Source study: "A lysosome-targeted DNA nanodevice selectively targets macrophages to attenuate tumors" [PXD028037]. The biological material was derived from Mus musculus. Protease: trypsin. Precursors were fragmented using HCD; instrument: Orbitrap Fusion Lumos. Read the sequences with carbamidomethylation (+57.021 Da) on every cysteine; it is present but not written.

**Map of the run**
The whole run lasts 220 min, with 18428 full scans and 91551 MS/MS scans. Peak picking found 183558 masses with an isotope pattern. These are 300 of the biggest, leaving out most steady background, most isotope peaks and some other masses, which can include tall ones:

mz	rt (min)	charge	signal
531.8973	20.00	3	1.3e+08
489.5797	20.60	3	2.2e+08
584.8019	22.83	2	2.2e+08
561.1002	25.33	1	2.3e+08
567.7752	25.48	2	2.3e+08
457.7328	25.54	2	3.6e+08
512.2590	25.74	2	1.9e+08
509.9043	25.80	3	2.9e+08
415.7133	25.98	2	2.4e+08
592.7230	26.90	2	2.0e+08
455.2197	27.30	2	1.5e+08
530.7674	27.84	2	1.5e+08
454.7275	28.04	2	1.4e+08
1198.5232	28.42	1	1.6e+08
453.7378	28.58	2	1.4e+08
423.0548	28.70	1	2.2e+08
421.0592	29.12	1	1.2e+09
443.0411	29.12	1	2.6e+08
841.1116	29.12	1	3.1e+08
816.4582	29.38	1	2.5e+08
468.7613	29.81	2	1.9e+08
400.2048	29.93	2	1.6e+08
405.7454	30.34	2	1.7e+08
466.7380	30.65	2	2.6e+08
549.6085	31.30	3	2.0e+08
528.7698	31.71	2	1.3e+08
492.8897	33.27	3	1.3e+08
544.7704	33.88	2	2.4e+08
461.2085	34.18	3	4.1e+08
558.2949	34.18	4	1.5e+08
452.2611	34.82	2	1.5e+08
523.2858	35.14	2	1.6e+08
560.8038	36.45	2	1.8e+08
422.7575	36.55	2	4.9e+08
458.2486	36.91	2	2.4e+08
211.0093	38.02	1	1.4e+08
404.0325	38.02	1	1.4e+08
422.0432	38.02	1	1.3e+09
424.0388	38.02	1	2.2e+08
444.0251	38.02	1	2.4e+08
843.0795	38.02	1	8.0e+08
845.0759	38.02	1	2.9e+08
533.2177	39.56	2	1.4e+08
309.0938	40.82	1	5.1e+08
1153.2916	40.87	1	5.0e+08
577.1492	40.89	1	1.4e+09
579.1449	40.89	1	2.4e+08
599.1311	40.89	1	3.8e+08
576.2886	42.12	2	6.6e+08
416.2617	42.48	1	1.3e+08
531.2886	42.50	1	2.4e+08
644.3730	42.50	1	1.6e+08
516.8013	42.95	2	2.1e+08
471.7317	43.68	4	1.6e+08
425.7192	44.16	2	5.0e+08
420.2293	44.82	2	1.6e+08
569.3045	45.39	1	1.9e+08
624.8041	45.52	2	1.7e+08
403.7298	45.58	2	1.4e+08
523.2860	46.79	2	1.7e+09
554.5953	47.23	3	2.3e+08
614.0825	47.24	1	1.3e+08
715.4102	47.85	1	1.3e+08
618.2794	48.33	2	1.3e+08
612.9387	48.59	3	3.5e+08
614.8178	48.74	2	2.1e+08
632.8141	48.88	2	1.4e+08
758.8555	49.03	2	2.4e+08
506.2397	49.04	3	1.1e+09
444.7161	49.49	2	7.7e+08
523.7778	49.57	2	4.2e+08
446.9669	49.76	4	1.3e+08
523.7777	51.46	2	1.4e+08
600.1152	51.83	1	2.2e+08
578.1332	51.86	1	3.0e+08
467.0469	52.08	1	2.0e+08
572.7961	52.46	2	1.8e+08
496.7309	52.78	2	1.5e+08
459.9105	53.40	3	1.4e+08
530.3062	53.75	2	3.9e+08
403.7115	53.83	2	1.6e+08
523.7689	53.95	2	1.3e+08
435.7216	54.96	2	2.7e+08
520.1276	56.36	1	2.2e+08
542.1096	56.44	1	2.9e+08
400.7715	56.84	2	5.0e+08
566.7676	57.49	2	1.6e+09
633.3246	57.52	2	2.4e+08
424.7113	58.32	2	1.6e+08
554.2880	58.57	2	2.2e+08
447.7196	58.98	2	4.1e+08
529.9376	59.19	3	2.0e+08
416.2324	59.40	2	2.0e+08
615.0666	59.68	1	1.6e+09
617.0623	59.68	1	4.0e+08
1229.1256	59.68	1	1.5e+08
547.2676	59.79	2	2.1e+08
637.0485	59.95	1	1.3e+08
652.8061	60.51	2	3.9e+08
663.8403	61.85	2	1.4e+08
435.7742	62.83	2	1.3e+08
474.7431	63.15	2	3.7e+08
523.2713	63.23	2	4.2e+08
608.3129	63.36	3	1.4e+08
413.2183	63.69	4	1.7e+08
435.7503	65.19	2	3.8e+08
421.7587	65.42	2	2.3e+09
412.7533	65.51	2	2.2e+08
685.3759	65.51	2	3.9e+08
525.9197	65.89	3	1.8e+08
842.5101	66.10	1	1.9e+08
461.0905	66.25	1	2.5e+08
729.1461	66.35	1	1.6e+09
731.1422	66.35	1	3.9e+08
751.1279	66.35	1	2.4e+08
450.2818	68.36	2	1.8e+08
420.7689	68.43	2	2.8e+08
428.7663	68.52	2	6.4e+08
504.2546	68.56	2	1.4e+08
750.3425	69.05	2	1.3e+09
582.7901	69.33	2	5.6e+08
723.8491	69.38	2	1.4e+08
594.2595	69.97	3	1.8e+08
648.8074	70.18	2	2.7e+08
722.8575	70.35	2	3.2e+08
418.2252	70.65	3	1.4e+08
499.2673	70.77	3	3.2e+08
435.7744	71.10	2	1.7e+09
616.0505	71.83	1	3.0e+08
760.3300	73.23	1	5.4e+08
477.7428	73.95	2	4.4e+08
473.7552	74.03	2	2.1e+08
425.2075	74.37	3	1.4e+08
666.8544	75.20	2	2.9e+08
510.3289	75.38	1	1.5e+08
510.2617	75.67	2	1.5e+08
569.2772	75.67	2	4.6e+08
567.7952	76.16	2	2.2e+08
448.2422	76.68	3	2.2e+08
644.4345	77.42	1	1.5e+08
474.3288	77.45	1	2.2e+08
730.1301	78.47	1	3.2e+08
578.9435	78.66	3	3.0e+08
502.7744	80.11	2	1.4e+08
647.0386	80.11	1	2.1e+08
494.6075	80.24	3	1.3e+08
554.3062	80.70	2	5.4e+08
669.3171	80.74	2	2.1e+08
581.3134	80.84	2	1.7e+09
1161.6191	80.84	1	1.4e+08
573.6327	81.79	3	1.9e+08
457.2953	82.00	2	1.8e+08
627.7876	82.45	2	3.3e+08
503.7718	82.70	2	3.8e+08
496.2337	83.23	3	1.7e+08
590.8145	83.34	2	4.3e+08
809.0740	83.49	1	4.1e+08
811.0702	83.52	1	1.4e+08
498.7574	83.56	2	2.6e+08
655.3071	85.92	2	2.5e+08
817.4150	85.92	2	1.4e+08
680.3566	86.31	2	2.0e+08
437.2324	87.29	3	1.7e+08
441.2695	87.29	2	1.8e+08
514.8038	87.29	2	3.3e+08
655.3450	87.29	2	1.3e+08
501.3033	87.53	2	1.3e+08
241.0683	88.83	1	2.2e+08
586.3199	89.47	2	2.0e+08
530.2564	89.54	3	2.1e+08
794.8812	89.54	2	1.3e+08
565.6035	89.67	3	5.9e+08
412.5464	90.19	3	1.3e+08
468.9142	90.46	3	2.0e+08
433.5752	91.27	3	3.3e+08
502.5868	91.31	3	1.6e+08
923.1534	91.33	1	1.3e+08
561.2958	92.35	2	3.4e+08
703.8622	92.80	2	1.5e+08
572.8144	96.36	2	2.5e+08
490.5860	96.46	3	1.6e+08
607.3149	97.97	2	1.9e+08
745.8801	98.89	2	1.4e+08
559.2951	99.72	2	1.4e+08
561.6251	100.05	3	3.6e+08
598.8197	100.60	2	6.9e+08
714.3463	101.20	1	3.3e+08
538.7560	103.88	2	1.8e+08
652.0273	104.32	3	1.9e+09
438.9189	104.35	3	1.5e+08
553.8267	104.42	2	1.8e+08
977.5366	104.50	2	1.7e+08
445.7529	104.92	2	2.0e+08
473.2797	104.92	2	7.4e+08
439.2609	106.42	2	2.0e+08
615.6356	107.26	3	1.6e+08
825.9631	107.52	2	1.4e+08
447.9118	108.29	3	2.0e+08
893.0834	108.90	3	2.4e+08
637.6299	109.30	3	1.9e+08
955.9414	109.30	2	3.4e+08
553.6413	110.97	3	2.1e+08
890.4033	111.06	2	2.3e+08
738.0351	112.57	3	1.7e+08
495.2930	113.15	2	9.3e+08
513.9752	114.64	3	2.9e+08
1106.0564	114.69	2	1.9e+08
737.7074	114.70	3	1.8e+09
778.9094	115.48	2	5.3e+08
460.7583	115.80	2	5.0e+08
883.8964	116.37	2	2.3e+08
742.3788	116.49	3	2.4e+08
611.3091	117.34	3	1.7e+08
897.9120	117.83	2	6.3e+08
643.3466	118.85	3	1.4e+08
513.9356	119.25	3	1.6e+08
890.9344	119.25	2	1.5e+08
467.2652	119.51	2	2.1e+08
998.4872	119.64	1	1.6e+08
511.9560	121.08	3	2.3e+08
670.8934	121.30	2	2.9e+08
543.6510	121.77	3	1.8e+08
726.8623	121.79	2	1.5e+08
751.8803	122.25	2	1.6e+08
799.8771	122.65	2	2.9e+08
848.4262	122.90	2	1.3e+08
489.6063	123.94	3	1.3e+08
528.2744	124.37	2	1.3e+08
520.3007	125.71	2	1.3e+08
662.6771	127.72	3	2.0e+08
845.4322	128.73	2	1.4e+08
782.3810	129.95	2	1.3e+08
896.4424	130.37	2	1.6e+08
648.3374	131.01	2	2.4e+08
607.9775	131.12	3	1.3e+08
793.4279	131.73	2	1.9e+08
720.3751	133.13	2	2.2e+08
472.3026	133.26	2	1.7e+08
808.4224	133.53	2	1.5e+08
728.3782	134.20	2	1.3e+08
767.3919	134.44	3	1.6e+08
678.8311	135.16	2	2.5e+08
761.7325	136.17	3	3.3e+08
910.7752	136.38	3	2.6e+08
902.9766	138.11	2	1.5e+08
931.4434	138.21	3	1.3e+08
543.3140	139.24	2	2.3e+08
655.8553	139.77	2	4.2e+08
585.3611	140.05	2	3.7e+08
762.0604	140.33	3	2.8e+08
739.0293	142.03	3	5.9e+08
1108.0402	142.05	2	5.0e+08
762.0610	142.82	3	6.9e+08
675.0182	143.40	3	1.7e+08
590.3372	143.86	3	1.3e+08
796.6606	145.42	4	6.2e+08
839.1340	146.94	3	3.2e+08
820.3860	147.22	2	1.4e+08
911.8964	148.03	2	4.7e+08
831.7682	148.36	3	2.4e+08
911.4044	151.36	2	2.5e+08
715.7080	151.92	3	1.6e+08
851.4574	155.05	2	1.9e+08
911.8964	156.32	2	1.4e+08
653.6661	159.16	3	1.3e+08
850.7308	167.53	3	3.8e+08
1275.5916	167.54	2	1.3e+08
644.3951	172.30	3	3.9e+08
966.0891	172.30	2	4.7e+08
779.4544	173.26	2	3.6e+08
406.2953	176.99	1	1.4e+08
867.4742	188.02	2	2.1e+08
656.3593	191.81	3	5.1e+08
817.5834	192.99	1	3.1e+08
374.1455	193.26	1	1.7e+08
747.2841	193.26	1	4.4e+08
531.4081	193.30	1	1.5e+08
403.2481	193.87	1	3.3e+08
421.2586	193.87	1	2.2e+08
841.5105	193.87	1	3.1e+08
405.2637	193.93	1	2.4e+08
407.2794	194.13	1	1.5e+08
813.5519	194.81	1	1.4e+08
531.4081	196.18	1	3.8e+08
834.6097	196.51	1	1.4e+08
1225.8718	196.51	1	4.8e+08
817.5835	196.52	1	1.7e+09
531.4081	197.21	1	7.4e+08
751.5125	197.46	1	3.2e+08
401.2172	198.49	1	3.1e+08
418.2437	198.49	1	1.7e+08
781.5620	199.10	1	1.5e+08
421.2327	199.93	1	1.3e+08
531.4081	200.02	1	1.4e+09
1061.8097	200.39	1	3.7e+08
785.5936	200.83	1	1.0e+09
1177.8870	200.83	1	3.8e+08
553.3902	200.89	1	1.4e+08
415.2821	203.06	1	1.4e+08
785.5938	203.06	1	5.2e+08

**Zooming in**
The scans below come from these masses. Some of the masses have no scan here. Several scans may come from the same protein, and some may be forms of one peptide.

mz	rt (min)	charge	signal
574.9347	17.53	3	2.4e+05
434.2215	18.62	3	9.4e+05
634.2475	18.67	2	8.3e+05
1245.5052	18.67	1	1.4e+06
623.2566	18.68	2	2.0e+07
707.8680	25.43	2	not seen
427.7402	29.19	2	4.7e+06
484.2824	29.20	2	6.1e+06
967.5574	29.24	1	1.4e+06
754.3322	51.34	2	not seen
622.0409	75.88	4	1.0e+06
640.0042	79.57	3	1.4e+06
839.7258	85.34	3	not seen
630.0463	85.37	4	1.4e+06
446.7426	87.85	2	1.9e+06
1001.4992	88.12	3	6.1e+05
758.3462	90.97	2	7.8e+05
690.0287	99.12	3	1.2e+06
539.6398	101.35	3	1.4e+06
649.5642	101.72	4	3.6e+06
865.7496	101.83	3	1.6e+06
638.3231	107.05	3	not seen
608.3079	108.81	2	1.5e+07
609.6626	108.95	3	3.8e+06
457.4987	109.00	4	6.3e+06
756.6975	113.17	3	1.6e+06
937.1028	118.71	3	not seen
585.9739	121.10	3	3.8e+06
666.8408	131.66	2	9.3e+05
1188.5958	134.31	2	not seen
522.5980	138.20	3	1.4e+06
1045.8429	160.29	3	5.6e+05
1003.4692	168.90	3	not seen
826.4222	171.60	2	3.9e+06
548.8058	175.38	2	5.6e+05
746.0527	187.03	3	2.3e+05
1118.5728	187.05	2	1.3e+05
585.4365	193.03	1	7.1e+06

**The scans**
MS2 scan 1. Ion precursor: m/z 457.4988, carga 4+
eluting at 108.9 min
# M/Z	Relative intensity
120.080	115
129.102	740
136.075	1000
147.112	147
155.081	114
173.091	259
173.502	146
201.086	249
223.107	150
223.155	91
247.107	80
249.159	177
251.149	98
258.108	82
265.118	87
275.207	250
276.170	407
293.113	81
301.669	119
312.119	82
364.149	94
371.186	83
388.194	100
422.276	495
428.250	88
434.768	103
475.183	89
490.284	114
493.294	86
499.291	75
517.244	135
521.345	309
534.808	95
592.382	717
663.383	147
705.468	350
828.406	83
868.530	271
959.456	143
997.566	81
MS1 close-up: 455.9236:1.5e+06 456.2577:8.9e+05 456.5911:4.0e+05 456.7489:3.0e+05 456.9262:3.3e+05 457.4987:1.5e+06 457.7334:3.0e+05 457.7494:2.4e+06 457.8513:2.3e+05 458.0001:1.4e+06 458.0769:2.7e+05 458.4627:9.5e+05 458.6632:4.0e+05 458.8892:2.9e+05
Proposed sequence: MKQELEAEYLAVFKK - near certain
Protein: Sorting nexin-5 (Snx5, Q9D8U8)
Fragment ions:
120.080  imm F
129.102  y1-H2O+
136.075  imm Y
147.112  y1+
173.091  int EA-CO
201.086  int EA
258.108  int QE
265.118  int EY-CO
275.207  y2+
276.170  int FK
293.113  int EY
364.149  int AEY
371.186  b6-H2O++
422.276  y3+
434.768  y7++
490.284  y8-H2O++
499.291  y8++
517.244  b4+
521.345  y4+
534.808  y9++
592.382  y5+
705.468  y6+
868.530  y7+
959.456  b8+
997.566  y8+

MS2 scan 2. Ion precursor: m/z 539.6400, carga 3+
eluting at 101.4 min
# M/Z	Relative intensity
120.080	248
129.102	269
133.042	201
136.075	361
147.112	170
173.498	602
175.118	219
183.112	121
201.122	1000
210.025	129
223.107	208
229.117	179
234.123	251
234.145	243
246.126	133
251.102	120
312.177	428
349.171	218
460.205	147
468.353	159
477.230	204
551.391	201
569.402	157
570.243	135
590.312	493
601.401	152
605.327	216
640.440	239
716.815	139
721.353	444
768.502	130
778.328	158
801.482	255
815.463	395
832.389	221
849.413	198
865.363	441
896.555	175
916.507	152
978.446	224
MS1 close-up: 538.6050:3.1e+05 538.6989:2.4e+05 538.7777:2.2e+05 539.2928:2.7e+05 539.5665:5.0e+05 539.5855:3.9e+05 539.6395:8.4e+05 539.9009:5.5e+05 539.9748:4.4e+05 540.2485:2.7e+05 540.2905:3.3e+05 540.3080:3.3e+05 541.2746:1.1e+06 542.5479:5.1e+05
Proposed sequence: KLLLTAQQMLQDSK - near certain
Protein: Serine/threonine-protein kinase N1 (Pkn1, P70268)
Fragment ions:
129.102  y1-H2O+
147.112  y1+
234.145  y2+
349.171  y3+
460.205  y4-NH3+
468.353  b4+
477.230  y4+
551.391  b5-H2O+
569.402  b5+
590.312  y5+
640.440  b6+
721.353  y6+
768.502  b7+
832.389  y7-NH3+
849.413  y7+
896.555  b8+

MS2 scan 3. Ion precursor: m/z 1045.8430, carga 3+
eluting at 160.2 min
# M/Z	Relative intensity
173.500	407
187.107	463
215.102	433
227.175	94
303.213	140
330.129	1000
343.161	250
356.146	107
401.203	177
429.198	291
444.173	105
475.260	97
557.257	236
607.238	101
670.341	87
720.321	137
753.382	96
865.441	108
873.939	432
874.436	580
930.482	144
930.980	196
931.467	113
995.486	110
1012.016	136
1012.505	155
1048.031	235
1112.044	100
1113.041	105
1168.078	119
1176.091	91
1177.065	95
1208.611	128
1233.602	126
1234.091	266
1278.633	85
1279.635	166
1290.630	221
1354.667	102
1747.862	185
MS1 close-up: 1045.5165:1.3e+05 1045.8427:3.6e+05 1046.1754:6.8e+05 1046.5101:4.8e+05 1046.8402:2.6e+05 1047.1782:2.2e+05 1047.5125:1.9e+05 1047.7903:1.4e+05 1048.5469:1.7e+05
Proposed sequence: DVDVQIDQEAYLPEEIAGGVEIYNGDRK - near certain
Protein: V-type proton ATPase subunit E 1 (Atp6v1e1, P50518)
Fragment ions:
187.107  a2+
215.102  b2+
303.213  y2+
330.129  b3+
343.161  int DVQ
356.146  int PEE
401.203  a4+
429.198  b4+
444.173  int DQEA
475.260  y4+
557.257  b5+
670.341  b6+
865.441  y7+
873.939  y16++
874.436  y16++ M+1
930.482  y17++
930.980  y17++ M+1
1012.016  y18++
1112.044  y20++
1176.091  y21++
1233.602  y22++
1278.633  y12+

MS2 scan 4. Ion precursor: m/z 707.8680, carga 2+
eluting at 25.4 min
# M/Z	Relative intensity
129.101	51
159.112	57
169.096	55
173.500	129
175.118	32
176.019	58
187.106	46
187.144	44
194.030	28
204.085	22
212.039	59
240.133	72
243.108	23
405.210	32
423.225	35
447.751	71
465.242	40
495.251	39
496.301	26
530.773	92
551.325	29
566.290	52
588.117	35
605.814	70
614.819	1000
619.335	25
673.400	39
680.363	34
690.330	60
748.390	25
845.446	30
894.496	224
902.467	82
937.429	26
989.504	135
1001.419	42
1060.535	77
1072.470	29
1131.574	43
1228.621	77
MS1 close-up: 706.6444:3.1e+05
Proposed sequence: SVPAASGGDKEAVAR - near certain
Protein: Neurabin-2 (Ppp1r9b, Q6R891)
Fragment ions:
159.112  a2+
169.096  b2-H2O+
175.118  y1+
187.106  b2+
240.133  int PAA
423.225  y8++
495.251  y10++
530.773  y11++
566.290  y12++
605.814  y13-H2O++
614.819  y13++
673.400  y6+
845.446  y8+
902.467  y9+
989.504  y10+
1060.535  y11+
1131.574  y12+
1228.621  y13+

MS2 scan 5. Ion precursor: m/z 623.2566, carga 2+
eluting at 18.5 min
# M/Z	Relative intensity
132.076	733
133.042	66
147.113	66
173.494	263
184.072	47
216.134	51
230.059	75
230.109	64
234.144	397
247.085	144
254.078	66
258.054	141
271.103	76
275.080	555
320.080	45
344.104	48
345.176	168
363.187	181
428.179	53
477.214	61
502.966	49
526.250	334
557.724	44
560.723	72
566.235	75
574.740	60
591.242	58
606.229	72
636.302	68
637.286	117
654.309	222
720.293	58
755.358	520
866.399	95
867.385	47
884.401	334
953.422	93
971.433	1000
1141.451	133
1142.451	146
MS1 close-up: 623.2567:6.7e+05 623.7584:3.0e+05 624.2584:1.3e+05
Proposed sequence: NCSETQYESK - near certain
Protein: 14-3-3 protein gamma (Ywhag, P61982)
Fragment ions:
133.042  imm C(cam)
147.113  y1+
216.134  y2-H2O+
234.144  y2+
247.085  a2+
258.054  b2-NH3+
275.080  b2+
344.104  b3-H2O+
345.176  y3-H2O+
363.187  y3+
477.214  y8-H2O++
526.250  y4+
557.724  y9-NH3++
566.235  y9++
636.302  y5-H2O+
637.286  y5-NH3+
654.309  y5+
755.358  y6+
884.401  y7+
953.422  y8-H2O+
971.433  y8+

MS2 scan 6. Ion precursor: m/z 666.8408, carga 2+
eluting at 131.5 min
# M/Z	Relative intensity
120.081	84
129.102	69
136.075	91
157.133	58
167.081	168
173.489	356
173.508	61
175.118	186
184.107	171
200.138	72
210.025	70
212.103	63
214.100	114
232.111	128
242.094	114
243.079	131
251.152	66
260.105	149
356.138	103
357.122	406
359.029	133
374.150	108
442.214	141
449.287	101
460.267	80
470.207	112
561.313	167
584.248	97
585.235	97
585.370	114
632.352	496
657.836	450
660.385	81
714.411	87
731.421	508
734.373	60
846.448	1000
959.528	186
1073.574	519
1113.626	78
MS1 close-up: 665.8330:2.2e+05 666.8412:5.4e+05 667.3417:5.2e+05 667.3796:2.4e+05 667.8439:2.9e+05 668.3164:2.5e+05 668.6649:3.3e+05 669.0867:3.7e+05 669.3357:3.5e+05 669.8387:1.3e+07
Proposed sequence: QMNIDVATWVR - near certain
Protein: Serine/threonine-protein kinase N1 (Pkn1, P70268)
Fragment ions:
175.118  y1+
232.111  a2+
242.094  b2-H2O+
243.079  b2-NH3+
260.105  b2+
356.138  b3-H2O+
357.122  b3-NH3+
374.150  b3+
460.267  y3+
470.207  b4-NH3+
561.313  y4+
584.248  b5-H2O+
585.235  b5-NH3+
632.352  y5+
657.836  precursor-H2O++
731.421  y6+
846.448  y7+
959.528  y8+
1073.574  y9+

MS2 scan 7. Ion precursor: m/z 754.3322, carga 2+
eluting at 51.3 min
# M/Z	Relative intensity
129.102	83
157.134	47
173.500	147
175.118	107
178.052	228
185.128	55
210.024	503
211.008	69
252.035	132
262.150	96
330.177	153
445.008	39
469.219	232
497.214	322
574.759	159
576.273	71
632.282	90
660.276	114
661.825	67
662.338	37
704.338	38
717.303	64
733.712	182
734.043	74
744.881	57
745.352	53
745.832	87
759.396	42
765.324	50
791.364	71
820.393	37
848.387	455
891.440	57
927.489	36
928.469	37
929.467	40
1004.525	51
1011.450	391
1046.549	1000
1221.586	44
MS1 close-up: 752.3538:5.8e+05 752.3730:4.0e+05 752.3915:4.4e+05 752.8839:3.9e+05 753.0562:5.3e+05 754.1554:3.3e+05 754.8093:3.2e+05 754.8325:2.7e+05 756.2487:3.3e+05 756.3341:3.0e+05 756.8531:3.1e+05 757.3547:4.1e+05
Proposed sequence: [Gln->pyro-Glu]-QTFHYGSQGQTDR - near certain
Protein: Sialate O-acetylesterase (Siae, P70665)
Fragment ions:
175.118  y1+
469.219  a4+
497.214  b4+
574.759  y10++
576.273  y5+
632.282  a5+
660.276  b5+
704.338  y6+
717.303  b6+
791.364  y7+
848.387  y8+
1011.450  y9+

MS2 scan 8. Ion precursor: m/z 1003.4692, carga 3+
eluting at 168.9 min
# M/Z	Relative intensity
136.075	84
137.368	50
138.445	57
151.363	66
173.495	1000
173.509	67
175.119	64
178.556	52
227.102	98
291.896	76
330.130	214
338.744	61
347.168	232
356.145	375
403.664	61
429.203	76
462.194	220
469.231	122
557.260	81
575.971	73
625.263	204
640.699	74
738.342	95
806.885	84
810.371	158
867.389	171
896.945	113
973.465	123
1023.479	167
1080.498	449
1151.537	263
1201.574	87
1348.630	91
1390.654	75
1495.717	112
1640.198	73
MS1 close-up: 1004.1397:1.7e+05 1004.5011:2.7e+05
Relative to scan 3, this peptide measures about 127.12 Da lighter. The peaks in common include that scan's b3+, b4+ and b5+. Moved by the same mass, divided by the ion's charge: scan 3's y12+ to 1151.537 (y11+ here), y16++ to 810.371 (y15++ here).
Proposed sequence: DVDVQIDQEAYLPEEIAGGVEIYN[Deamidated]GDR - near certain
Protein: V-type proton ATPase subunit E 1 (Atp6v1e1, P50518)
Fragment ions:
136.075  imm Y
175.119  y1+
227.102  int PE
330.130  b3+
347.168  y3+
356.145  int PEE
429.203  b4+
462.194  y4+
469.231  int LPEE
557.260  b5+
625.263  y5+
738.342  y6+
810.371  y15++
867.389  y7+
1023.479  y9+
1080.498  y10+
1151.537  y11+

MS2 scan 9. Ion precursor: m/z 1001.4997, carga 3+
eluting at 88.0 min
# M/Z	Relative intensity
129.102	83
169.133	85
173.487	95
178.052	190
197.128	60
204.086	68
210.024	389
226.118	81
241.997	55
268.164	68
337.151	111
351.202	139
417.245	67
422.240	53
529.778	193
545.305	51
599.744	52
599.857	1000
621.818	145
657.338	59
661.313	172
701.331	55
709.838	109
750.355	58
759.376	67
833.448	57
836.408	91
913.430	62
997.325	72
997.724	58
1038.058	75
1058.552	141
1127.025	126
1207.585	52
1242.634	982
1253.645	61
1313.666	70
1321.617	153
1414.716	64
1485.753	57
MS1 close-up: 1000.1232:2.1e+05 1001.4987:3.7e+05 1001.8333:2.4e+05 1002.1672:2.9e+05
Proposed sequence: KASSYQQGGGATANPVATAPSPQLSSEIER - very likely
Protein: E3 ubiquitin-protein ligase CBL (Cbl, P22682)
Fragment ions:
169.133  int PV-CO
197.128  int PV
226.118  int PQ
268.164  int PVA
417.245  y3+
529.778  y9++
621.818  y11++
657.338  y12++
661.313  b14++
701.331  b15-NH3++
709.838  b15++
750.355  b16-H2O++
759.376  b16++
833.448  y7+
836.408  b18-H2O++
1058.552  y9+
1207.585  b13+
1242.634  y11+
1313.666  y12+
1321.617  b14+
1414.716  y13+
1485.753  y14+

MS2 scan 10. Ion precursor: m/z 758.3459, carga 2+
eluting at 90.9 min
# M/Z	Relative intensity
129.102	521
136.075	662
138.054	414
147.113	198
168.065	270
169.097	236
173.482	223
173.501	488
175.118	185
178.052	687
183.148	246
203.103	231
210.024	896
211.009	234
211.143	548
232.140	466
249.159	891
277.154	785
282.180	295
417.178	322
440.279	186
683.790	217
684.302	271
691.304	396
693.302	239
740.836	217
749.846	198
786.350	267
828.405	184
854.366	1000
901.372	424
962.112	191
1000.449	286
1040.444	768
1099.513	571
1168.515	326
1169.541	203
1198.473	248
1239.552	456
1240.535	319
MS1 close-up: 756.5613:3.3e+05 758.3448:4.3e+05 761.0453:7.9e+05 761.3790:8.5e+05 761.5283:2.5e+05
Proposed sequence: YLAQWYNETN[Deamidated]GR - very likely
Protein: NEDD8-activating enzyme E1 regulatory subunit (Nae1, Q8VBW6)
Fragment ions:
136.075  imm Y
175.118  y1+
232.140  y2+
249.159  a2+
277.154  b2+
691.304  y6+
749.846  precursor-NH3++
854.366  y7+
1040.444  y8+
1168.515  y9+
1169.541  b9+
1239.552  y10+

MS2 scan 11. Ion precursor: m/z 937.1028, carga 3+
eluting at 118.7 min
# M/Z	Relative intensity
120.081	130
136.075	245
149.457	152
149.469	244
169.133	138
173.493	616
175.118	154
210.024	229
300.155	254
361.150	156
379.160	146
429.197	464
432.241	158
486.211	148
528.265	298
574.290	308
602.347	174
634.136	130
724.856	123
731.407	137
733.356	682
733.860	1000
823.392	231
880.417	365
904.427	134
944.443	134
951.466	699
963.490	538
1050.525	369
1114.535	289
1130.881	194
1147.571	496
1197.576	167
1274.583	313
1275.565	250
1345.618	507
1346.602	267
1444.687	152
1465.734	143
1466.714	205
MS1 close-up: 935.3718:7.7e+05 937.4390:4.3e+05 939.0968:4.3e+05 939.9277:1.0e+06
Proposed sequence: LGSTFSLDTSMTMNSSPVAGPESEHPK as its M+2 isotope - toss-up
Protein: E3 ubiquitin-protein ligase CBL (Cbl, P22682), if the peptide is right
Fragment ions:
120.081  imm F
574.290  y11++
823.392  y7+
880.417  y8+
904.427  b9-H2O+
951.466  y9+
1050.525  y10+
1147.571  y11+
1275.565  y24++

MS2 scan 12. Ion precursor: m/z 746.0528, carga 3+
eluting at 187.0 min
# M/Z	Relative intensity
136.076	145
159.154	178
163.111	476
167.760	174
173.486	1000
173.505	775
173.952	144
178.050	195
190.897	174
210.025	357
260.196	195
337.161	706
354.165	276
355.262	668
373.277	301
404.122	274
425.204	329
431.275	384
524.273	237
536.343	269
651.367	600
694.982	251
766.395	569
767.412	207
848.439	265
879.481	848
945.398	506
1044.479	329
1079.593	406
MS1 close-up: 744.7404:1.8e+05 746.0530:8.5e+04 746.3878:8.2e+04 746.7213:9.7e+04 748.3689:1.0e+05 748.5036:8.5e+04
Proposed sequence: ELEAVCQDVLSLLDN[Deamidated]YLIK - near certain
Protein: 14-3-3 protein gamma (Ywhag, P61982)
Fragment ions:
136.076  imm Y
260.196  y2+
354.165  b3-H2O+
373.277  y3+
404.122  int CQD
425.204  b4-H2O+
524.273  b5-H2O+
536.343  y4+
651.367  y5+
766.395  y6+
879.481  y7+
945.398  b8+
1044.479  b9+
1079.593  y9+

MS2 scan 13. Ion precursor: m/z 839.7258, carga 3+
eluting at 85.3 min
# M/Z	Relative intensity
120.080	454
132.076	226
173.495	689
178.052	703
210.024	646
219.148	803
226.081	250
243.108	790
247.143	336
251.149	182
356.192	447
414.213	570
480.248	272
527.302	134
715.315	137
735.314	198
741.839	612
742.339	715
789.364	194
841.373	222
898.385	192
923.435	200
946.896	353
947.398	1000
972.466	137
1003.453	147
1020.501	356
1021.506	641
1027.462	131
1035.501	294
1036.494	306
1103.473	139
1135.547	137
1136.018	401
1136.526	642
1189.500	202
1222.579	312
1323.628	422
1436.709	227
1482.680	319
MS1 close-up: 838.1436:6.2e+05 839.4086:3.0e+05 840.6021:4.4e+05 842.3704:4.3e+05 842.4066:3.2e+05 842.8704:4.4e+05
Proposed sequence: FVAEQVSHHPPVSGFYAECAER - toss-up
Protein: Oxysterol-binding protein-related protein 11 (Osbpl11, Q8CI95), if the peptide is right
Fragment ions:
120.080  imm F
219.148  a2+
247.143  b2+
735.314  y6+
741.839  y13++
742.339  y13++ M+1
898.385  y7+
1027.462  y18-NH3++
1035.501  b9+
1136.018  y20++
1136.526  y20++ M+1
1189.500  y10+
1482.680  y13+

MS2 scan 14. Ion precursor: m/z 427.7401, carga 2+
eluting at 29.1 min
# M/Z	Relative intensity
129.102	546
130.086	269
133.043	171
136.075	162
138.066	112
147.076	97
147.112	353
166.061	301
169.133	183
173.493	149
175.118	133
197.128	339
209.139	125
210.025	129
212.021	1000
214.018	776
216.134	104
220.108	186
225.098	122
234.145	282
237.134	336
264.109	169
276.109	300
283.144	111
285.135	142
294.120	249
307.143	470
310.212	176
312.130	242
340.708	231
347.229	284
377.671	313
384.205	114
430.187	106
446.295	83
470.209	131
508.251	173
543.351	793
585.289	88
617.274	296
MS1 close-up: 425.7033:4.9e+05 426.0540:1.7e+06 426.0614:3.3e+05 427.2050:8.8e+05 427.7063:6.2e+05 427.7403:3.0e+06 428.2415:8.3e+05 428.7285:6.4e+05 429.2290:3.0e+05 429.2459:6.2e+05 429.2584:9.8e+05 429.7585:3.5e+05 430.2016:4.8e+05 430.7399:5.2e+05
Proposed sequence: SSHPVLSK - near certain
Protein: Sorting nexin-5 (Snx5, Q9D8U8)
Fragment ions:
129.102  y1-H2O+
130.086  y1-NH3+
147.076  a2+
147.112  y1+
216.134  y2-H2O+
234.145  y2+
294.120  b3-H2O+
310.212  int PVL
312.130  b3+
340.708  y6++
347.229  y3+
446.295  y4+
508.251  b5+
543.351  y5+

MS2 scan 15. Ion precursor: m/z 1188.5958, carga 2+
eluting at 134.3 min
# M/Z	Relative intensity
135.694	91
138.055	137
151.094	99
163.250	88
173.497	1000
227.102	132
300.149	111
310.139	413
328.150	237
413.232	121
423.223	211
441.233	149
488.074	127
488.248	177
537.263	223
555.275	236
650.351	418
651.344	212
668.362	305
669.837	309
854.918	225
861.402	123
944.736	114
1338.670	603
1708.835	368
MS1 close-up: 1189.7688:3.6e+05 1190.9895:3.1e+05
Proposed sequence: NLPETIPWSPPPSVGASGTPESR - toss-up
Protein: Serine/threonine-protein kinase N1 (Pkn1, P70268), if the peptide is right
Fragment ions:
227.102  int PE
310.139  int PET-H2O
328.150  int PET
441.233  int LPET
488.248  y4+
537.263  b5-H2O+
555.275  b5+
650.351  b6-H2O+
651.344  b6-NH3+
668.362  b6+
669.837  y14++
854.918  y17++
861.402  y9+
1338.670  y14+
1708.835  y17+

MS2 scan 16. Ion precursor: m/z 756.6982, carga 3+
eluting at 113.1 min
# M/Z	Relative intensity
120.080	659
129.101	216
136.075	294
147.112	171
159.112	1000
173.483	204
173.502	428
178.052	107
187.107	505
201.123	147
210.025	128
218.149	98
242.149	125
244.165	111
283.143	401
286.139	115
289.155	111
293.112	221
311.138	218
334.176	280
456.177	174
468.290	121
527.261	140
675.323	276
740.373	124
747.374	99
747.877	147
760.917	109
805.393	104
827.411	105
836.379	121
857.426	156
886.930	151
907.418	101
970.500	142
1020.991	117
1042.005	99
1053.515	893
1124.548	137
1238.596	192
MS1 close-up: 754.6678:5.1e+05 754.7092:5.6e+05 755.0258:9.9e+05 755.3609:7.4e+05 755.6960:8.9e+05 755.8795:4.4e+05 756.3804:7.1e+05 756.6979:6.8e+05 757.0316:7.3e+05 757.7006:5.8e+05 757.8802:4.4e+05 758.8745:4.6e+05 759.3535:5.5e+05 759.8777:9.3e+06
Proposed sequence: SVFYYEIQNAPEQACHLAK - near certain
Protein: 14-3-3 protein gamma (Ywhag, P61982)
Fragment ions:
120.080  imm F
129.101  y1-H2O+
136.075  imm Y
147.112  y1+
159.112  a2+
187.107  b2+
201.123  y2-NH3+
218.149  y2+
242.149  int IQ
283.143  int FY-CO
293.112  int YE
311.138  int FY
334.176  b3+
456.177  int YYE
468.290  y4+
527.261  y9++
675.323  y12-NH3++
740.373  y13++
827.411  y7+
1053.515  y9+
1124.548  y10+
1238.596  y11+

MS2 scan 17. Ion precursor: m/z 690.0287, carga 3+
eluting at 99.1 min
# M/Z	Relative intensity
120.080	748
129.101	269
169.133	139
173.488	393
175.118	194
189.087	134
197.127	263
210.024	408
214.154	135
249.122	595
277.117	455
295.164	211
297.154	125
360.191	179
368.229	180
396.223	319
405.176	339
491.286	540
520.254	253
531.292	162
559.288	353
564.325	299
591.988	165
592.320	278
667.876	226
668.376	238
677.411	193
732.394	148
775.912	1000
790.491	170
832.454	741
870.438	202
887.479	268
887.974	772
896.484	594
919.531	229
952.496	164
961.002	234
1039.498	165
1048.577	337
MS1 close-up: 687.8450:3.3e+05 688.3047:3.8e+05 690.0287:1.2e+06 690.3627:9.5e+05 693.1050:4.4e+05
Proposed sequence: FEQLSESAKEELINFKR - near certain
Protein: Sorting nexin-5 (Snx5, Q9D8U8)
Fragment ions:
120.080  imm F
175.118  y1+
249.122  a2+
277.117  b2+
405.176  b3+
564.325  y4+
667.876  y11++
668.376  y11++ M+1
677.411  y5+
732.394  y12++
775.912  y13++
790.491  y6+
832.454  y14++
887.479  y15-H2O++
887.974  y15-NH3++
896.484  y15++
919.531  y7+
952.496  y16-NH3++
961.002  y16++
1048.577  y8+

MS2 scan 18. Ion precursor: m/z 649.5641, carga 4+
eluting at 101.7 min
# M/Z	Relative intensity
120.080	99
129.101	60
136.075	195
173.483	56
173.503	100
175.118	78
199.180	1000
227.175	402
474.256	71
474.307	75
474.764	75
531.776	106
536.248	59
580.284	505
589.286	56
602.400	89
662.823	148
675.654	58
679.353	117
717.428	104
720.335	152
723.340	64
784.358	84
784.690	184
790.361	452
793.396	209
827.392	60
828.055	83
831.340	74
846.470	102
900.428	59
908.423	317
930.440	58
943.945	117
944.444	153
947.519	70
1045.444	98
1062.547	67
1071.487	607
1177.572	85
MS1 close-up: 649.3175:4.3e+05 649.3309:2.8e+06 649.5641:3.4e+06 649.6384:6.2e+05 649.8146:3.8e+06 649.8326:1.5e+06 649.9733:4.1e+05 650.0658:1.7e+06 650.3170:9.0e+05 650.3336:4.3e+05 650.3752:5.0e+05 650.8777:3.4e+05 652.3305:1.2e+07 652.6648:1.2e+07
Proposed sequence: IISNSGHSFNVDFDDTEDKSVLR - near certain
Protein: Carbonic anhydrase 13 (Ca13, Q9D6N1)
Fragment ions:
120.080  imm F
175.118  y1+
199.180  a2+
227.175  b2+
474.307  y4+
531.776  y9++
580.284  y10-H2O++
589.286  y10++
602.400  y5+
662.823  y11++
717.428  y6+
720.335  y12++
723.340  y19+++
790.361  y21+++
828.055  y22+++
846.470  y7+
900.428  y15++
943.945  y16++
944.444  y16++ M+1
947.519  y8+
1062.547  y9+
1177.572  y10+

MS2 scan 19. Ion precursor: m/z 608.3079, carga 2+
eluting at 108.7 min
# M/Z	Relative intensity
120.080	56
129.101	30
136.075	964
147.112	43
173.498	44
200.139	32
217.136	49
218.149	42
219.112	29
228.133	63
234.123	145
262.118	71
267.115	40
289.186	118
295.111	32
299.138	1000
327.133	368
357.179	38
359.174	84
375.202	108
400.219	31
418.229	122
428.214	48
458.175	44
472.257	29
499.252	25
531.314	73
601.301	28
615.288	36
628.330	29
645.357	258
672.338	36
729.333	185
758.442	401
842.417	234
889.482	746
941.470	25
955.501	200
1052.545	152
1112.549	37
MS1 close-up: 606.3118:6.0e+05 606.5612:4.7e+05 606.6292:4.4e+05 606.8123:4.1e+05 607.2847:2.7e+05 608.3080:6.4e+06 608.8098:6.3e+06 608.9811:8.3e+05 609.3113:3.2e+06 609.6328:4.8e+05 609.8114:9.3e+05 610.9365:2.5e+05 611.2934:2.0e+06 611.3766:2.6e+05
Proposed sequence: YYMLNIEAAK - near certain
Protein: Sorting nexin-5 (Snx5, Q9D8U8)
Fragment ions:
129.101  y1-H2O+
136.075  imm Y
147.112  y1+
200.139  y2-H2O+
218.149  y2+
228.133  int LN
267.115  int YM-CO
289.186  y3+
295.111  int YM
299.138  a2+
327.133  b2+
357.179  int NIE
359.174  int MLN
400.219  y4-H2O+
418.229  y4+
428.214  int NIEA
458.175  b3+
472.257  int MLNI
531.314  y5+
628.330  y6-NH3+
645.357  y6+
758.442  y7+
889.482  y8+
1052.545  y9+
Probable co-eluting peptide: NFLINYYNR (2+, m/z 608.81): b2+ 262.118, b3+ 375.202, y4+ 615.288, y5+ 729.333, y6+ 842.417, y7+ 955.501

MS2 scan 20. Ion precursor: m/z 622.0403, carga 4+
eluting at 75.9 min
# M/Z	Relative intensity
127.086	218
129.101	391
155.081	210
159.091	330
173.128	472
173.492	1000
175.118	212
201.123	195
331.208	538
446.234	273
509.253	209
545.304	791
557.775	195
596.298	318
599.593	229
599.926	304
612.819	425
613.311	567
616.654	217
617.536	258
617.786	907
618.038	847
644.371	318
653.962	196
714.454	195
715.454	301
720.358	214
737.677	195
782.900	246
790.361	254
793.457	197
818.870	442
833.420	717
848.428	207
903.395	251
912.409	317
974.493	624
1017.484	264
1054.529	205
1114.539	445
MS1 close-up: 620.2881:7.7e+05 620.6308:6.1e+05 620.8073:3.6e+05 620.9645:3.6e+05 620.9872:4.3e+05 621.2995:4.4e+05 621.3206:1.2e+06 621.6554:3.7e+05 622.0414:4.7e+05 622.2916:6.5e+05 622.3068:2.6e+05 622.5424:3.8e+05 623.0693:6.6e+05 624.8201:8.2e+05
Proposed sequence: QFHLHWGSADDHGSEHVVDGVR - very likely
Protein: Carbonic anhydrase 13 (Ca13, Q9D6N1)
Fragment ions:
159.091  imm W
175.118  y1+
331.208  y3+
446.234  y4+
509.253  b4-NH3+
545.304  y5+
596.298  y11++
617.536  precursor-H2O++++
617.786  precursor-NH3++++
618.038  precursor-NH3++++ M+1
644.371  y6+
653.962  y18+++
790.361  y15++
818.870  y16++
903.395  y17-NH3++
1054.529  y10+

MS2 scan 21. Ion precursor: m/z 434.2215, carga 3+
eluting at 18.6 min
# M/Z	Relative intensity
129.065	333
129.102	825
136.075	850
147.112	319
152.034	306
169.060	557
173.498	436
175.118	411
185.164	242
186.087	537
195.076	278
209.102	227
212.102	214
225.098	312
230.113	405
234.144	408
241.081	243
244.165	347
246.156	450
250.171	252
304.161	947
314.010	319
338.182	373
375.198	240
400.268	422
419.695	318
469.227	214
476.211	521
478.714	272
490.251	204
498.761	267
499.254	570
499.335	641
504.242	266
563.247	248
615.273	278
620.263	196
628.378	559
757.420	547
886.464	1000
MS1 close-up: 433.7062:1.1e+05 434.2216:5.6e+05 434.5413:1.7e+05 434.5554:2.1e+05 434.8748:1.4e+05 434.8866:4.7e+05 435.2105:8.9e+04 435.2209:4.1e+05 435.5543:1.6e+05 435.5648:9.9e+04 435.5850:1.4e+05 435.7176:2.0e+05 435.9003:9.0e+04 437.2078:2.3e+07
Proposed sequence: GQTQEEEVRPK - near certain
Protein: Protein CASC3 (Casc3, Q8K3W3)
Fragment ions:
129.102  y1-H2O+
147.112  y1+
169.060  b2-NH3+
186.087  b2+
244.165  y2+
250.171  y4++
400.268  y3+
498.761  y8-H2O++
499.254  y8-NH3++
499.335  y4+
628.378  y5+
757.420  y6+
886.464  y7+

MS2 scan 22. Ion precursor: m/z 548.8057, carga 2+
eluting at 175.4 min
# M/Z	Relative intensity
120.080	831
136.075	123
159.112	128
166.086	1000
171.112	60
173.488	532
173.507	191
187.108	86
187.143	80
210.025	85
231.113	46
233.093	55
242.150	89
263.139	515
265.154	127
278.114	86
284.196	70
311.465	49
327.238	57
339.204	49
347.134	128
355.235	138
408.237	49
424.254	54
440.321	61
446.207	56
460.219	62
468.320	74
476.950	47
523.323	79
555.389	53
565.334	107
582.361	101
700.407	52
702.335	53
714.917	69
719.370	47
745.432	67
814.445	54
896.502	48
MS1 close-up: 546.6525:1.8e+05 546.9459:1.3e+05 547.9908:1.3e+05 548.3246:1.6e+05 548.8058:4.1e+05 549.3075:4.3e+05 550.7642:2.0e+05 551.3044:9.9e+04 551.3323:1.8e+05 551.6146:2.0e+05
Proposed sequence: LGLALNYSVF - near certain
Protein: 14-3-3 protein gamma (Ywhag, P61982)
Fragment ions:
120.080  imm F
136.075  imm Y
159.112  int SV-CO
166.086  y1+
171.112  b2+
187.108  int SV
242.150  int GLA
265.154  y2+
278.114  int NY
284.196  b3+
327.238  a4+
355.235  b4+
440.321  a5+
468.320  b5+
565.334  b6-NH3+
582.361  b6+
745.432  b7+
814.445  b8-H2O+

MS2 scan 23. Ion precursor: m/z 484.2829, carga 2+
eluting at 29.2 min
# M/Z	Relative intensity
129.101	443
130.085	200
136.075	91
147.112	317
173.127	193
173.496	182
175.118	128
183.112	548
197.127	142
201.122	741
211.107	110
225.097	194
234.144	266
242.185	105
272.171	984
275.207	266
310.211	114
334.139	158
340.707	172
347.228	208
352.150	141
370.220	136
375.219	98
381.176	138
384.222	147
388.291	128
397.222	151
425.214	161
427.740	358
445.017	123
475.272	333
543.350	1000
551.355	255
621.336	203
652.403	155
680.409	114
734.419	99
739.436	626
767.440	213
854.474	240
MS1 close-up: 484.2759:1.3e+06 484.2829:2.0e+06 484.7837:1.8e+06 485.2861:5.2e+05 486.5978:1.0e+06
Compared with scan 14, the neutral mass is about 113.09 Da heavier. The two peak together, so the shorter may have broken off the longer in the ion source. Shared peaks include that scan's y1+, y2+, y3+, y5+ and y6++. Moved by the same mass: scan 14's b3+ to 425.214 (b4+ here), b5+ to 621.336 (b6+ here).
Proposed sequence: LSSHPVLSK - near certain
Protein: Sorting nexin-5 (Snx5, Q9D8U8)
Fragment ions:
129.101  y1-H2O+
130.085  y1-NH3+
147.112  y1+
173.127  a2+
183.112  b2-H2O+
197.127  int PV
201.122  b2+
225.097  int SH
234.144  y2+
310.211  int PVL
340.707  y6++
347.228  y3+
375.219  y7-H2O++
384.222  y7++
397.222  a4+
425.214  b4+
427.740  y8++
475.272  precursor-H2O++
543.350  y5+
621.336  b6+
680.409  y6+
734.419  b7+
767.440  y7+
854.474  y8+
Probable co-eluting peptide: EVSTYIKK (2+, m/z 484.28): y2+ 275.207, y3+ 388.291, y4+ 551.355, y5+ 652.403, y6+ 739.436

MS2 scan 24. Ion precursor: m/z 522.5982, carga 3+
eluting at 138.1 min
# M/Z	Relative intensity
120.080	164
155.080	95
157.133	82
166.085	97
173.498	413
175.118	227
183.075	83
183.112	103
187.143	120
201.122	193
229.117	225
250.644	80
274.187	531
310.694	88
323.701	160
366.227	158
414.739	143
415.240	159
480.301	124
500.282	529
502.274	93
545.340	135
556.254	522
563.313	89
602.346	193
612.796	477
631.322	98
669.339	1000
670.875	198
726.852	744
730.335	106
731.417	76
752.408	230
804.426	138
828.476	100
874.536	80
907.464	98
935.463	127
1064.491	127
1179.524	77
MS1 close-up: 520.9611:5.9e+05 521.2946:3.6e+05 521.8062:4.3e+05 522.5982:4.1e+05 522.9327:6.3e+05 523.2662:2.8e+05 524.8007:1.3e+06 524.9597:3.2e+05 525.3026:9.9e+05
Proposed sequence: no reliable match

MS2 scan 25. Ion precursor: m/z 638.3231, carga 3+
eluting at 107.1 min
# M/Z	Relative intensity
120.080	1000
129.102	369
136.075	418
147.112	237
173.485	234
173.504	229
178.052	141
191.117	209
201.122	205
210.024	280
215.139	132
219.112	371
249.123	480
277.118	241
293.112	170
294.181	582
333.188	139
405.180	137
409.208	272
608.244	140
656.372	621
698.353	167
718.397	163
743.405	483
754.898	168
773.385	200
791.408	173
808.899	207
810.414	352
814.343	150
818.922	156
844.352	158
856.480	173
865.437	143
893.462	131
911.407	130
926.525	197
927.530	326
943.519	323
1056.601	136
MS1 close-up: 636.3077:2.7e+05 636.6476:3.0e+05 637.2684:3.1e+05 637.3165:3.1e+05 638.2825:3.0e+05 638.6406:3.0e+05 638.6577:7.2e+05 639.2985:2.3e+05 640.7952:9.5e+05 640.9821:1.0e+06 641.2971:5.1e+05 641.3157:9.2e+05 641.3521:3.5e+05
Relative to scan 17, the neutral mass is about 155.12 Da lighter. Recurring here: scan 17's b2+ and b3+. Moved by the same mass, divided by the ion's charge: scan 17's y4+ to 409.208 (y3+ here), y8+ to 893.462 (y7+ here), y13++ to 698.353 (y12++ here), y14++ to 754.898 (y13++ here), y15++ to 818.922 (y14++ here).
Proposed sequence: FEQLSESAKEELIN[Deamidated]FK - very likely
Protein: Sorting nexin-5 (Snx5, Q9D8U8)
Fragment ions:
120.080  imm F
129.102  y1-H2O+
147.112  y1+
249.123  a2+
277.118  b2+
294.181  y2+
405.180  b3+
409.208  y3+
698.353  y12++
754.898  y13++
810.414  y14-NH3++
818.922  y14++
893.462  y7+

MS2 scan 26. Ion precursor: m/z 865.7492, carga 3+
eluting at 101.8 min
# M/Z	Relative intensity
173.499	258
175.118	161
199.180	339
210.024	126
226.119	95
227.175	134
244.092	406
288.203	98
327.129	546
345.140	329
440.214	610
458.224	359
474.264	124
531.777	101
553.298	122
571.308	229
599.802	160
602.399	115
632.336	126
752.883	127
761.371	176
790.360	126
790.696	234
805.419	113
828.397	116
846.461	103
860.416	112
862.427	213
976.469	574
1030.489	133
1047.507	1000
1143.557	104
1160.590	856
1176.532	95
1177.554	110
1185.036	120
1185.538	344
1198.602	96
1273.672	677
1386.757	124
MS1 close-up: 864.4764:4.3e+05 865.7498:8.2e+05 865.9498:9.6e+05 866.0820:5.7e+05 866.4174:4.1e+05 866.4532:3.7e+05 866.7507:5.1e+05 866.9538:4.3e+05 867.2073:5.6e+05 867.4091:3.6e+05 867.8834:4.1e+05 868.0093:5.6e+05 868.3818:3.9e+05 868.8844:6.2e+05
Same neutral mass as scan 18, at another charge and at about the same time. Recurring here: that scan's b2+, y1+, y5+, y7+, y9++, y10+ and y21+++.
Proposed sequence: IISNSGHSFNVDFDDTEDKSVLR - very likely
Protein: Carbonic anhydrase 13 (Ca13, Q9D6N1)
Fragment ions:
175.118  y1+
199.180  a2+
227.175  b2+
288.203  y2+
474.264  y8++
531.777  y9++
602.399  y5+
761.371  y13-NH3++
790.360  y21+++
790.696  y21+++ M+1
846.461  y7+
1176.532  y21-NH3++
1177.554  y10+
1185.036  y21++
Probable co-eluting peptide: NETIILANTENTELR (2+, m/z 865.95): b2+ 244.092, b3+ 345.140, b4+ 458.224, b5+ 571.308, y5+ 632.336, y7+ 862.427, y8+ 976.469, y9+ 1047.507, y10+ 1160.590, y11+ 1273.672, y12+ 1386.757

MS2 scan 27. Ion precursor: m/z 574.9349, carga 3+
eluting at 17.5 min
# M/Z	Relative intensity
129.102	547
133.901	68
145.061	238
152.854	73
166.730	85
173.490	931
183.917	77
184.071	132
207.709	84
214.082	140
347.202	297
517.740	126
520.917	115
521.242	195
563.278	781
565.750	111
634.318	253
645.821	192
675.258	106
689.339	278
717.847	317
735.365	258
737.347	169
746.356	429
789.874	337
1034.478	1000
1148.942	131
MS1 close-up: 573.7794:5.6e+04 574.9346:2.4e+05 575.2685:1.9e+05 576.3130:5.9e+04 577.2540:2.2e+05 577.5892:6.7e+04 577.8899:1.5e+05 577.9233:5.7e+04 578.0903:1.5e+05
Proposed sequence: GSSGGSGAKPSDTASEATR - near certain
Protein: Eukaryotic translation initiation factor 4 gamma 1 (Eif4g1, Q6NZJ6)
Fragment ions:
145.061  b2+
214.082  b3-H2O+
347.202  y3+
517.740  y10++
563.278  y5+
634.318  y6+
645.821  y13++
689.339  y14++
717.847  y15++
735.365  y7+
737.347  y16-H2O++
746.356  y16++
789.874  y17++
1034.478  y10+

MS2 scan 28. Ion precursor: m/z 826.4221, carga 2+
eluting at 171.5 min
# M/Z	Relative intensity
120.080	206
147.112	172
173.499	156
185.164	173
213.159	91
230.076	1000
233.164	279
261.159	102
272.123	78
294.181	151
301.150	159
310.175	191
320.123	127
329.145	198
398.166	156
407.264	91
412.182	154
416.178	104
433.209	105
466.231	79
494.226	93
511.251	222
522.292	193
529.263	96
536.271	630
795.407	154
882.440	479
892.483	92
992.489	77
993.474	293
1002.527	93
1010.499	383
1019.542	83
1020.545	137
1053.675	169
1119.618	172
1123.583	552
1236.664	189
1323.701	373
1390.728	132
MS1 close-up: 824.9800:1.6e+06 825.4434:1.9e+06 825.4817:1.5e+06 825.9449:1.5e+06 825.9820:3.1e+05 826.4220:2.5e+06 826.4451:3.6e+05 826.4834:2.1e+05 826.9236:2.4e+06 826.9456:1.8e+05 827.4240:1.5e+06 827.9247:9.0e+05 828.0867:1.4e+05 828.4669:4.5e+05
Proposed sequence: N[Deamidated]NVSLLQSCIDLFK - likely; else NN[Deamidated]VSLLQSCIDLFK - long shot
Protein: Sorting nexin-5 (Snx5, Q9D8U8)
Fragment ions (first sequence):
120.080  imm F
147.112  y1+
230.076  b2+
233.164  int LF-CO
261.159  int LF
294.181  y2+
301.150  a3+
329.145  b3+
398.166  b4-H2O+
407.264  y3+
416.178  b4+
433.209  y7-NH3++
511.251  b5-H2O+
522.292  y4+
529.263  b5+
795.407  y6+
882.440  y7+
992.489  y8-H2O+
993.474  y8-NH3+
1010.499  y8+
1123.583  y9+
1236.664  y10+
1323.701  y11+

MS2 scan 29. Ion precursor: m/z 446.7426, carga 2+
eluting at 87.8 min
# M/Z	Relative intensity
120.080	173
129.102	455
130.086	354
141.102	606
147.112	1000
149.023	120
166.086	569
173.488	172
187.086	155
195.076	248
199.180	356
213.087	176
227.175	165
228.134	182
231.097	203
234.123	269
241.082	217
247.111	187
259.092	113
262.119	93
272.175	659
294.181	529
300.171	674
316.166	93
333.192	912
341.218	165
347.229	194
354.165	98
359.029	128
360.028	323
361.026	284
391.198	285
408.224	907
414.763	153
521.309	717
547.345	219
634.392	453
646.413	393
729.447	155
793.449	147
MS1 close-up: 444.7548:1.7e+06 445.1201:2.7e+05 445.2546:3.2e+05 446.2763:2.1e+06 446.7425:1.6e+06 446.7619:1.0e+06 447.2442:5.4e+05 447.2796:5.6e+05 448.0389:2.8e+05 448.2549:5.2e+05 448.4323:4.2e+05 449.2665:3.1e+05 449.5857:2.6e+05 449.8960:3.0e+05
Proposed sequence: EELINFK - near certain
Protein: Sorting nexin-5 (Snx5, Q9D8U8)
Fragment ions:
120.080  imm F
129.102  y1-H2O+
130.086  y1-NH3+
147.112  y1+
231.097  a2+
241.082  b2-H2O+
259.092  b2+
294.181  y2+
341.218  int LIN
354.165  b3-H2O+
391.198  y3-NH3+
408.224  y3+
521.309  y4+
634.392  y5+
Probable co-eluting peptide: VM[Oxidation]VSISLK (2+, m/z 446.76): b2+ 247.111, y3+ 347.229, y5+ 547.345, y6+ 646.413, y7+ 793.449

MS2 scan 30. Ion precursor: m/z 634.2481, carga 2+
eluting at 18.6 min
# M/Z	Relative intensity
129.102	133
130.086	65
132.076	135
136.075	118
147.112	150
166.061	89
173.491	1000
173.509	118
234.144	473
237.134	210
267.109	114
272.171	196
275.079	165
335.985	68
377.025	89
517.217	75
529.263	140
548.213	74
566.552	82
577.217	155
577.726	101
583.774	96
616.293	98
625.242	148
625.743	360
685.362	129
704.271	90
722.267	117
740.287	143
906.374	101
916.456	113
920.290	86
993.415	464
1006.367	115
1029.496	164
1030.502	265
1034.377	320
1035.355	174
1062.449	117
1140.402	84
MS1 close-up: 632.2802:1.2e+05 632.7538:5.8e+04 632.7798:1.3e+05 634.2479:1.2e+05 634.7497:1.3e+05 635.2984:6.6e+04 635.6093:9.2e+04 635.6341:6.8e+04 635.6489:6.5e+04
Against scan 5, the neutral mass is about 21.98 Da heavier. Recurring here: that scan's b2+, y1+ and y2+. Moved by the same mass, divided by the ion's charge: that scan's y7+ to 906.374, y8+ to 993.415, y9++ to 577.217.
Proposed sequence: NCSETQYESK with a sodium ion in place of a proton (+21.982 Da) (unlocalised) - very likely
Protein: 14-3-3 protein gamma (Ywhag, P61982)
Fragment ions:
129.102  y1-H2O+
130.086  y1-NH3+
136.075  imm Y
147.112  y1+
234.144  y2+
275.079  b2+
577.217  y9++
625.242  precursor-H2O++
906.374  y7+
993.415  y8+

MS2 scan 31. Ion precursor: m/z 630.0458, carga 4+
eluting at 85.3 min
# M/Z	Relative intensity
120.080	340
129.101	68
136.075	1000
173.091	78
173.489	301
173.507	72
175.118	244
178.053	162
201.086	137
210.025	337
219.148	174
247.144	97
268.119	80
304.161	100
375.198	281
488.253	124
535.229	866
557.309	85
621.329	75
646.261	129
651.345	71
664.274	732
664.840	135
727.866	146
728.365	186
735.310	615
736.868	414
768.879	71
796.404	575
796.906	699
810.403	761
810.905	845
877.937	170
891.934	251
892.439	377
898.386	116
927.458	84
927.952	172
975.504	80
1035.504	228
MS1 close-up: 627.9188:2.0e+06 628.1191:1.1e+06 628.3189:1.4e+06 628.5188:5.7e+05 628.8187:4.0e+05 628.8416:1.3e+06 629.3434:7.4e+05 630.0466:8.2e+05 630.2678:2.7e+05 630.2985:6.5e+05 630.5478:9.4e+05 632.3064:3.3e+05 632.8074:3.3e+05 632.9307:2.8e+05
Proposed sequence: FVAEQVSHHPPVSGFYAECAER - near certain
Protein: Oxysterol-binding protein-related protein 11 (Osbpl11, Q8CI95)
Fragment ions:
120.080  imm F
136.075  imm Y
173.091  int AE-CO
175.118  y1+
201.086  int AE
219.148  a2+
247.144  b2+
268.119  y4++
304.161  y2+
375.198  y3+
488.253  int PVSGF
535.229  y4+
646.261  y5-H2O+
664.274  y5+
664.840  b12++
727.866  b14-H2O++
728.365  b14-H2O++ M+1
735.310  y6+
736.868  b14++
810.403  b15++
810.905  b15++ M+1
891.934  b16++
892.439  b16++ M+1
927.458  b17++
927.952  b17++ M+1
1035.504  b9+

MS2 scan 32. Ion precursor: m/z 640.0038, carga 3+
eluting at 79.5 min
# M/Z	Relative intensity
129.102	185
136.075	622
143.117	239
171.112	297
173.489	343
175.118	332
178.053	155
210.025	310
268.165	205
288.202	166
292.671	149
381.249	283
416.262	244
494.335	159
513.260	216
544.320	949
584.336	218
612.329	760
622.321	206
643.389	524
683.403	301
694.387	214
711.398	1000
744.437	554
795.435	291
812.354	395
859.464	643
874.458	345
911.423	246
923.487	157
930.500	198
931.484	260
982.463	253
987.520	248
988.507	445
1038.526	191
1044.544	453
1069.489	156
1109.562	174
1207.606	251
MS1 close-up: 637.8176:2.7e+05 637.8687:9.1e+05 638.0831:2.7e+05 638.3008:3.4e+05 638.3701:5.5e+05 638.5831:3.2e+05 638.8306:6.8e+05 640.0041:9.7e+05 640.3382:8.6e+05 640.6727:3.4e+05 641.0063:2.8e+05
Proposed sequence: VRPCVVYGGADTVQQIR - near certain
Protein: ATP-dependent RNA helicase DDX3Y (Ddx3y, Q62095)
Fragment ions:
136.075  imm Y
175.118  y1+
288.202  y2+
416.262  y3+
513.260  b4+
544.320  y4+
584.336  a5+
612.329  b5+
643.389  y5+
683.403  a6+
711.398  b6+
744.437  y6+
859.464  y7+
874.458  b7+
930.500  y8+
931.484  b8+
987.520  y9+
988.507  b9+
1044.544  y10+
1207.606  y11+

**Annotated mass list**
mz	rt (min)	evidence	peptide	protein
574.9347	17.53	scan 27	GSSGGSGAKPSDTASEATR	Eif4g1
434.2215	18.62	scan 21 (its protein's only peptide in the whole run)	GQTQEEEVRPK	Casc3 (rests on one peptide)
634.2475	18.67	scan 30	NCSETQYESK plus a sodium ion in place of a proton (+21.982 Da), site not determined	Ywhag
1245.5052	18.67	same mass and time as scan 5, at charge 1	NCSETQYESK	Ywhag
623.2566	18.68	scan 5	NCSETQYESK	Ywhag
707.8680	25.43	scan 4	SVPAASGGDKEAVAR	Ppp1r9b
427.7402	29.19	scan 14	SSHPVLSK	Snx5
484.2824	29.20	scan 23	LSSHPVLSK	Snx5
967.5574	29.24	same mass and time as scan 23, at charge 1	LSSHPVLSK	Snx5
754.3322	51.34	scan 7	[Gln->pyro-Glu]-QTFHYGSQGQTDR	Siae
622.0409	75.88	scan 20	QFHLHWGSADDHGSEHVVDGVR	Ca13
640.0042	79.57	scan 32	VRPCVVYGGADTVQQIR	Ddx3y
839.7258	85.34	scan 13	FVAEQVSHHPPVSGFYAECAER (uncertain)	Osbpl11, if the peptide is right
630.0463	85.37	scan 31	FVAEQVSHHPPVSGFYAECAER	Osbpl11
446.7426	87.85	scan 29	EELINFK	Snx5
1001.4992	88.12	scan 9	KASSYQQGGGATANPVATAPSPQLSSEIER	Cbl
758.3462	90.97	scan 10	YLAQWYNETN[Deamidated]GR	Nae1
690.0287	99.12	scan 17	FEQLSESAKEELINFKR	Snx5
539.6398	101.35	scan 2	KLLLTAQQMLQDSK	Pkn1
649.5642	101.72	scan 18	IISNSGHSFNVDFDDTEDKSVLR	Ca13
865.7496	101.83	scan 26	IISNSGHSFNVDFDDTEDKSVLR	Ca13
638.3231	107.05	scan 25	FEQLSESAKEELIN[Deamidated]FK	Snx5
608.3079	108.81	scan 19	YYMLNIEAAK	Snx5
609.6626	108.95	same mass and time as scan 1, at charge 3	MKQELEAEYLAVFKK	Snx5
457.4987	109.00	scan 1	MKQELEAEYLAVFKK	Snx5
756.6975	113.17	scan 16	SVFYYEIQNAPEQACHLAK	Ywhag
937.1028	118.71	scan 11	LGSTFSLDTSMTMNSSPVAGPESEHPK as its M+2 isotope (uncertain)	Cbl, if the peptide is right
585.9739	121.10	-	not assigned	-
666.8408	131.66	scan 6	QMNIDVATWVR	Pkn1
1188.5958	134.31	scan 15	NLPETIPWSPPPSVGASGTPESR (uncertain)	Pkn1, if the peptide is right
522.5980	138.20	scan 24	not assigned	-
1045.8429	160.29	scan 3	DVDVQIDQEAYLPEEIAGGVEIYNGDRK	Atp6v1e1
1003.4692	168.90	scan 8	DVDVQIDQEAYLPEEIAGGVEIYN[Deamidated]GDR	Atp6v1e1
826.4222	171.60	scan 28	N[Deamidated]NVSLLQSCIDLFK (site uncertain)	Snx5
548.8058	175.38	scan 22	LGLALNYSVF	Ywhag
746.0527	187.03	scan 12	ELEAVCQDVLSLLDN[Deamidated]YLIK	Ywhag
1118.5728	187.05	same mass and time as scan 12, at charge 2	ELEAVCQDVLSLLDN[Deamidated]YLIK	Ywhag
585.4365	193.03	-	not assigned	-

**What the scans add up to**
- Scans 1, 14, 17, 19, 23, 25, 28 and 29: 8 peptides of Sorting nexin-5 (Snx5, Q9D8U8). These scans cover residues 124-138, 150-158, 297-306, 350-366 and 389-402 of its 404 residues.
- Scans 2 and 6: 2 peptides of Serine/threonine-protein kinase N1 (Pkn1, P70268). These scans cover residues 161-174 and 510-520 of its 946 residues. Scan 15 may belong here too.
- Scans 3 and 8: 2 peptides of V-type proton ATPase subunit E 1 (Atp6v1e1, P50518). These scans cover residues 162-189 of its 226 residues.
- Scans 5, 12, 16, 22 and 30: 4 peptides of 14-3-3 protein gamma (Ywhag, P61982). These scans cover residues 92-120 and 173-198 of its 247 residues.
- Scans 18, 20 and 26: 2 peptides of Carbonic anhydrase 13 (Ca13, Q9D6N1). These scans cover residues 59-81 and 93-114 of its 262 residues.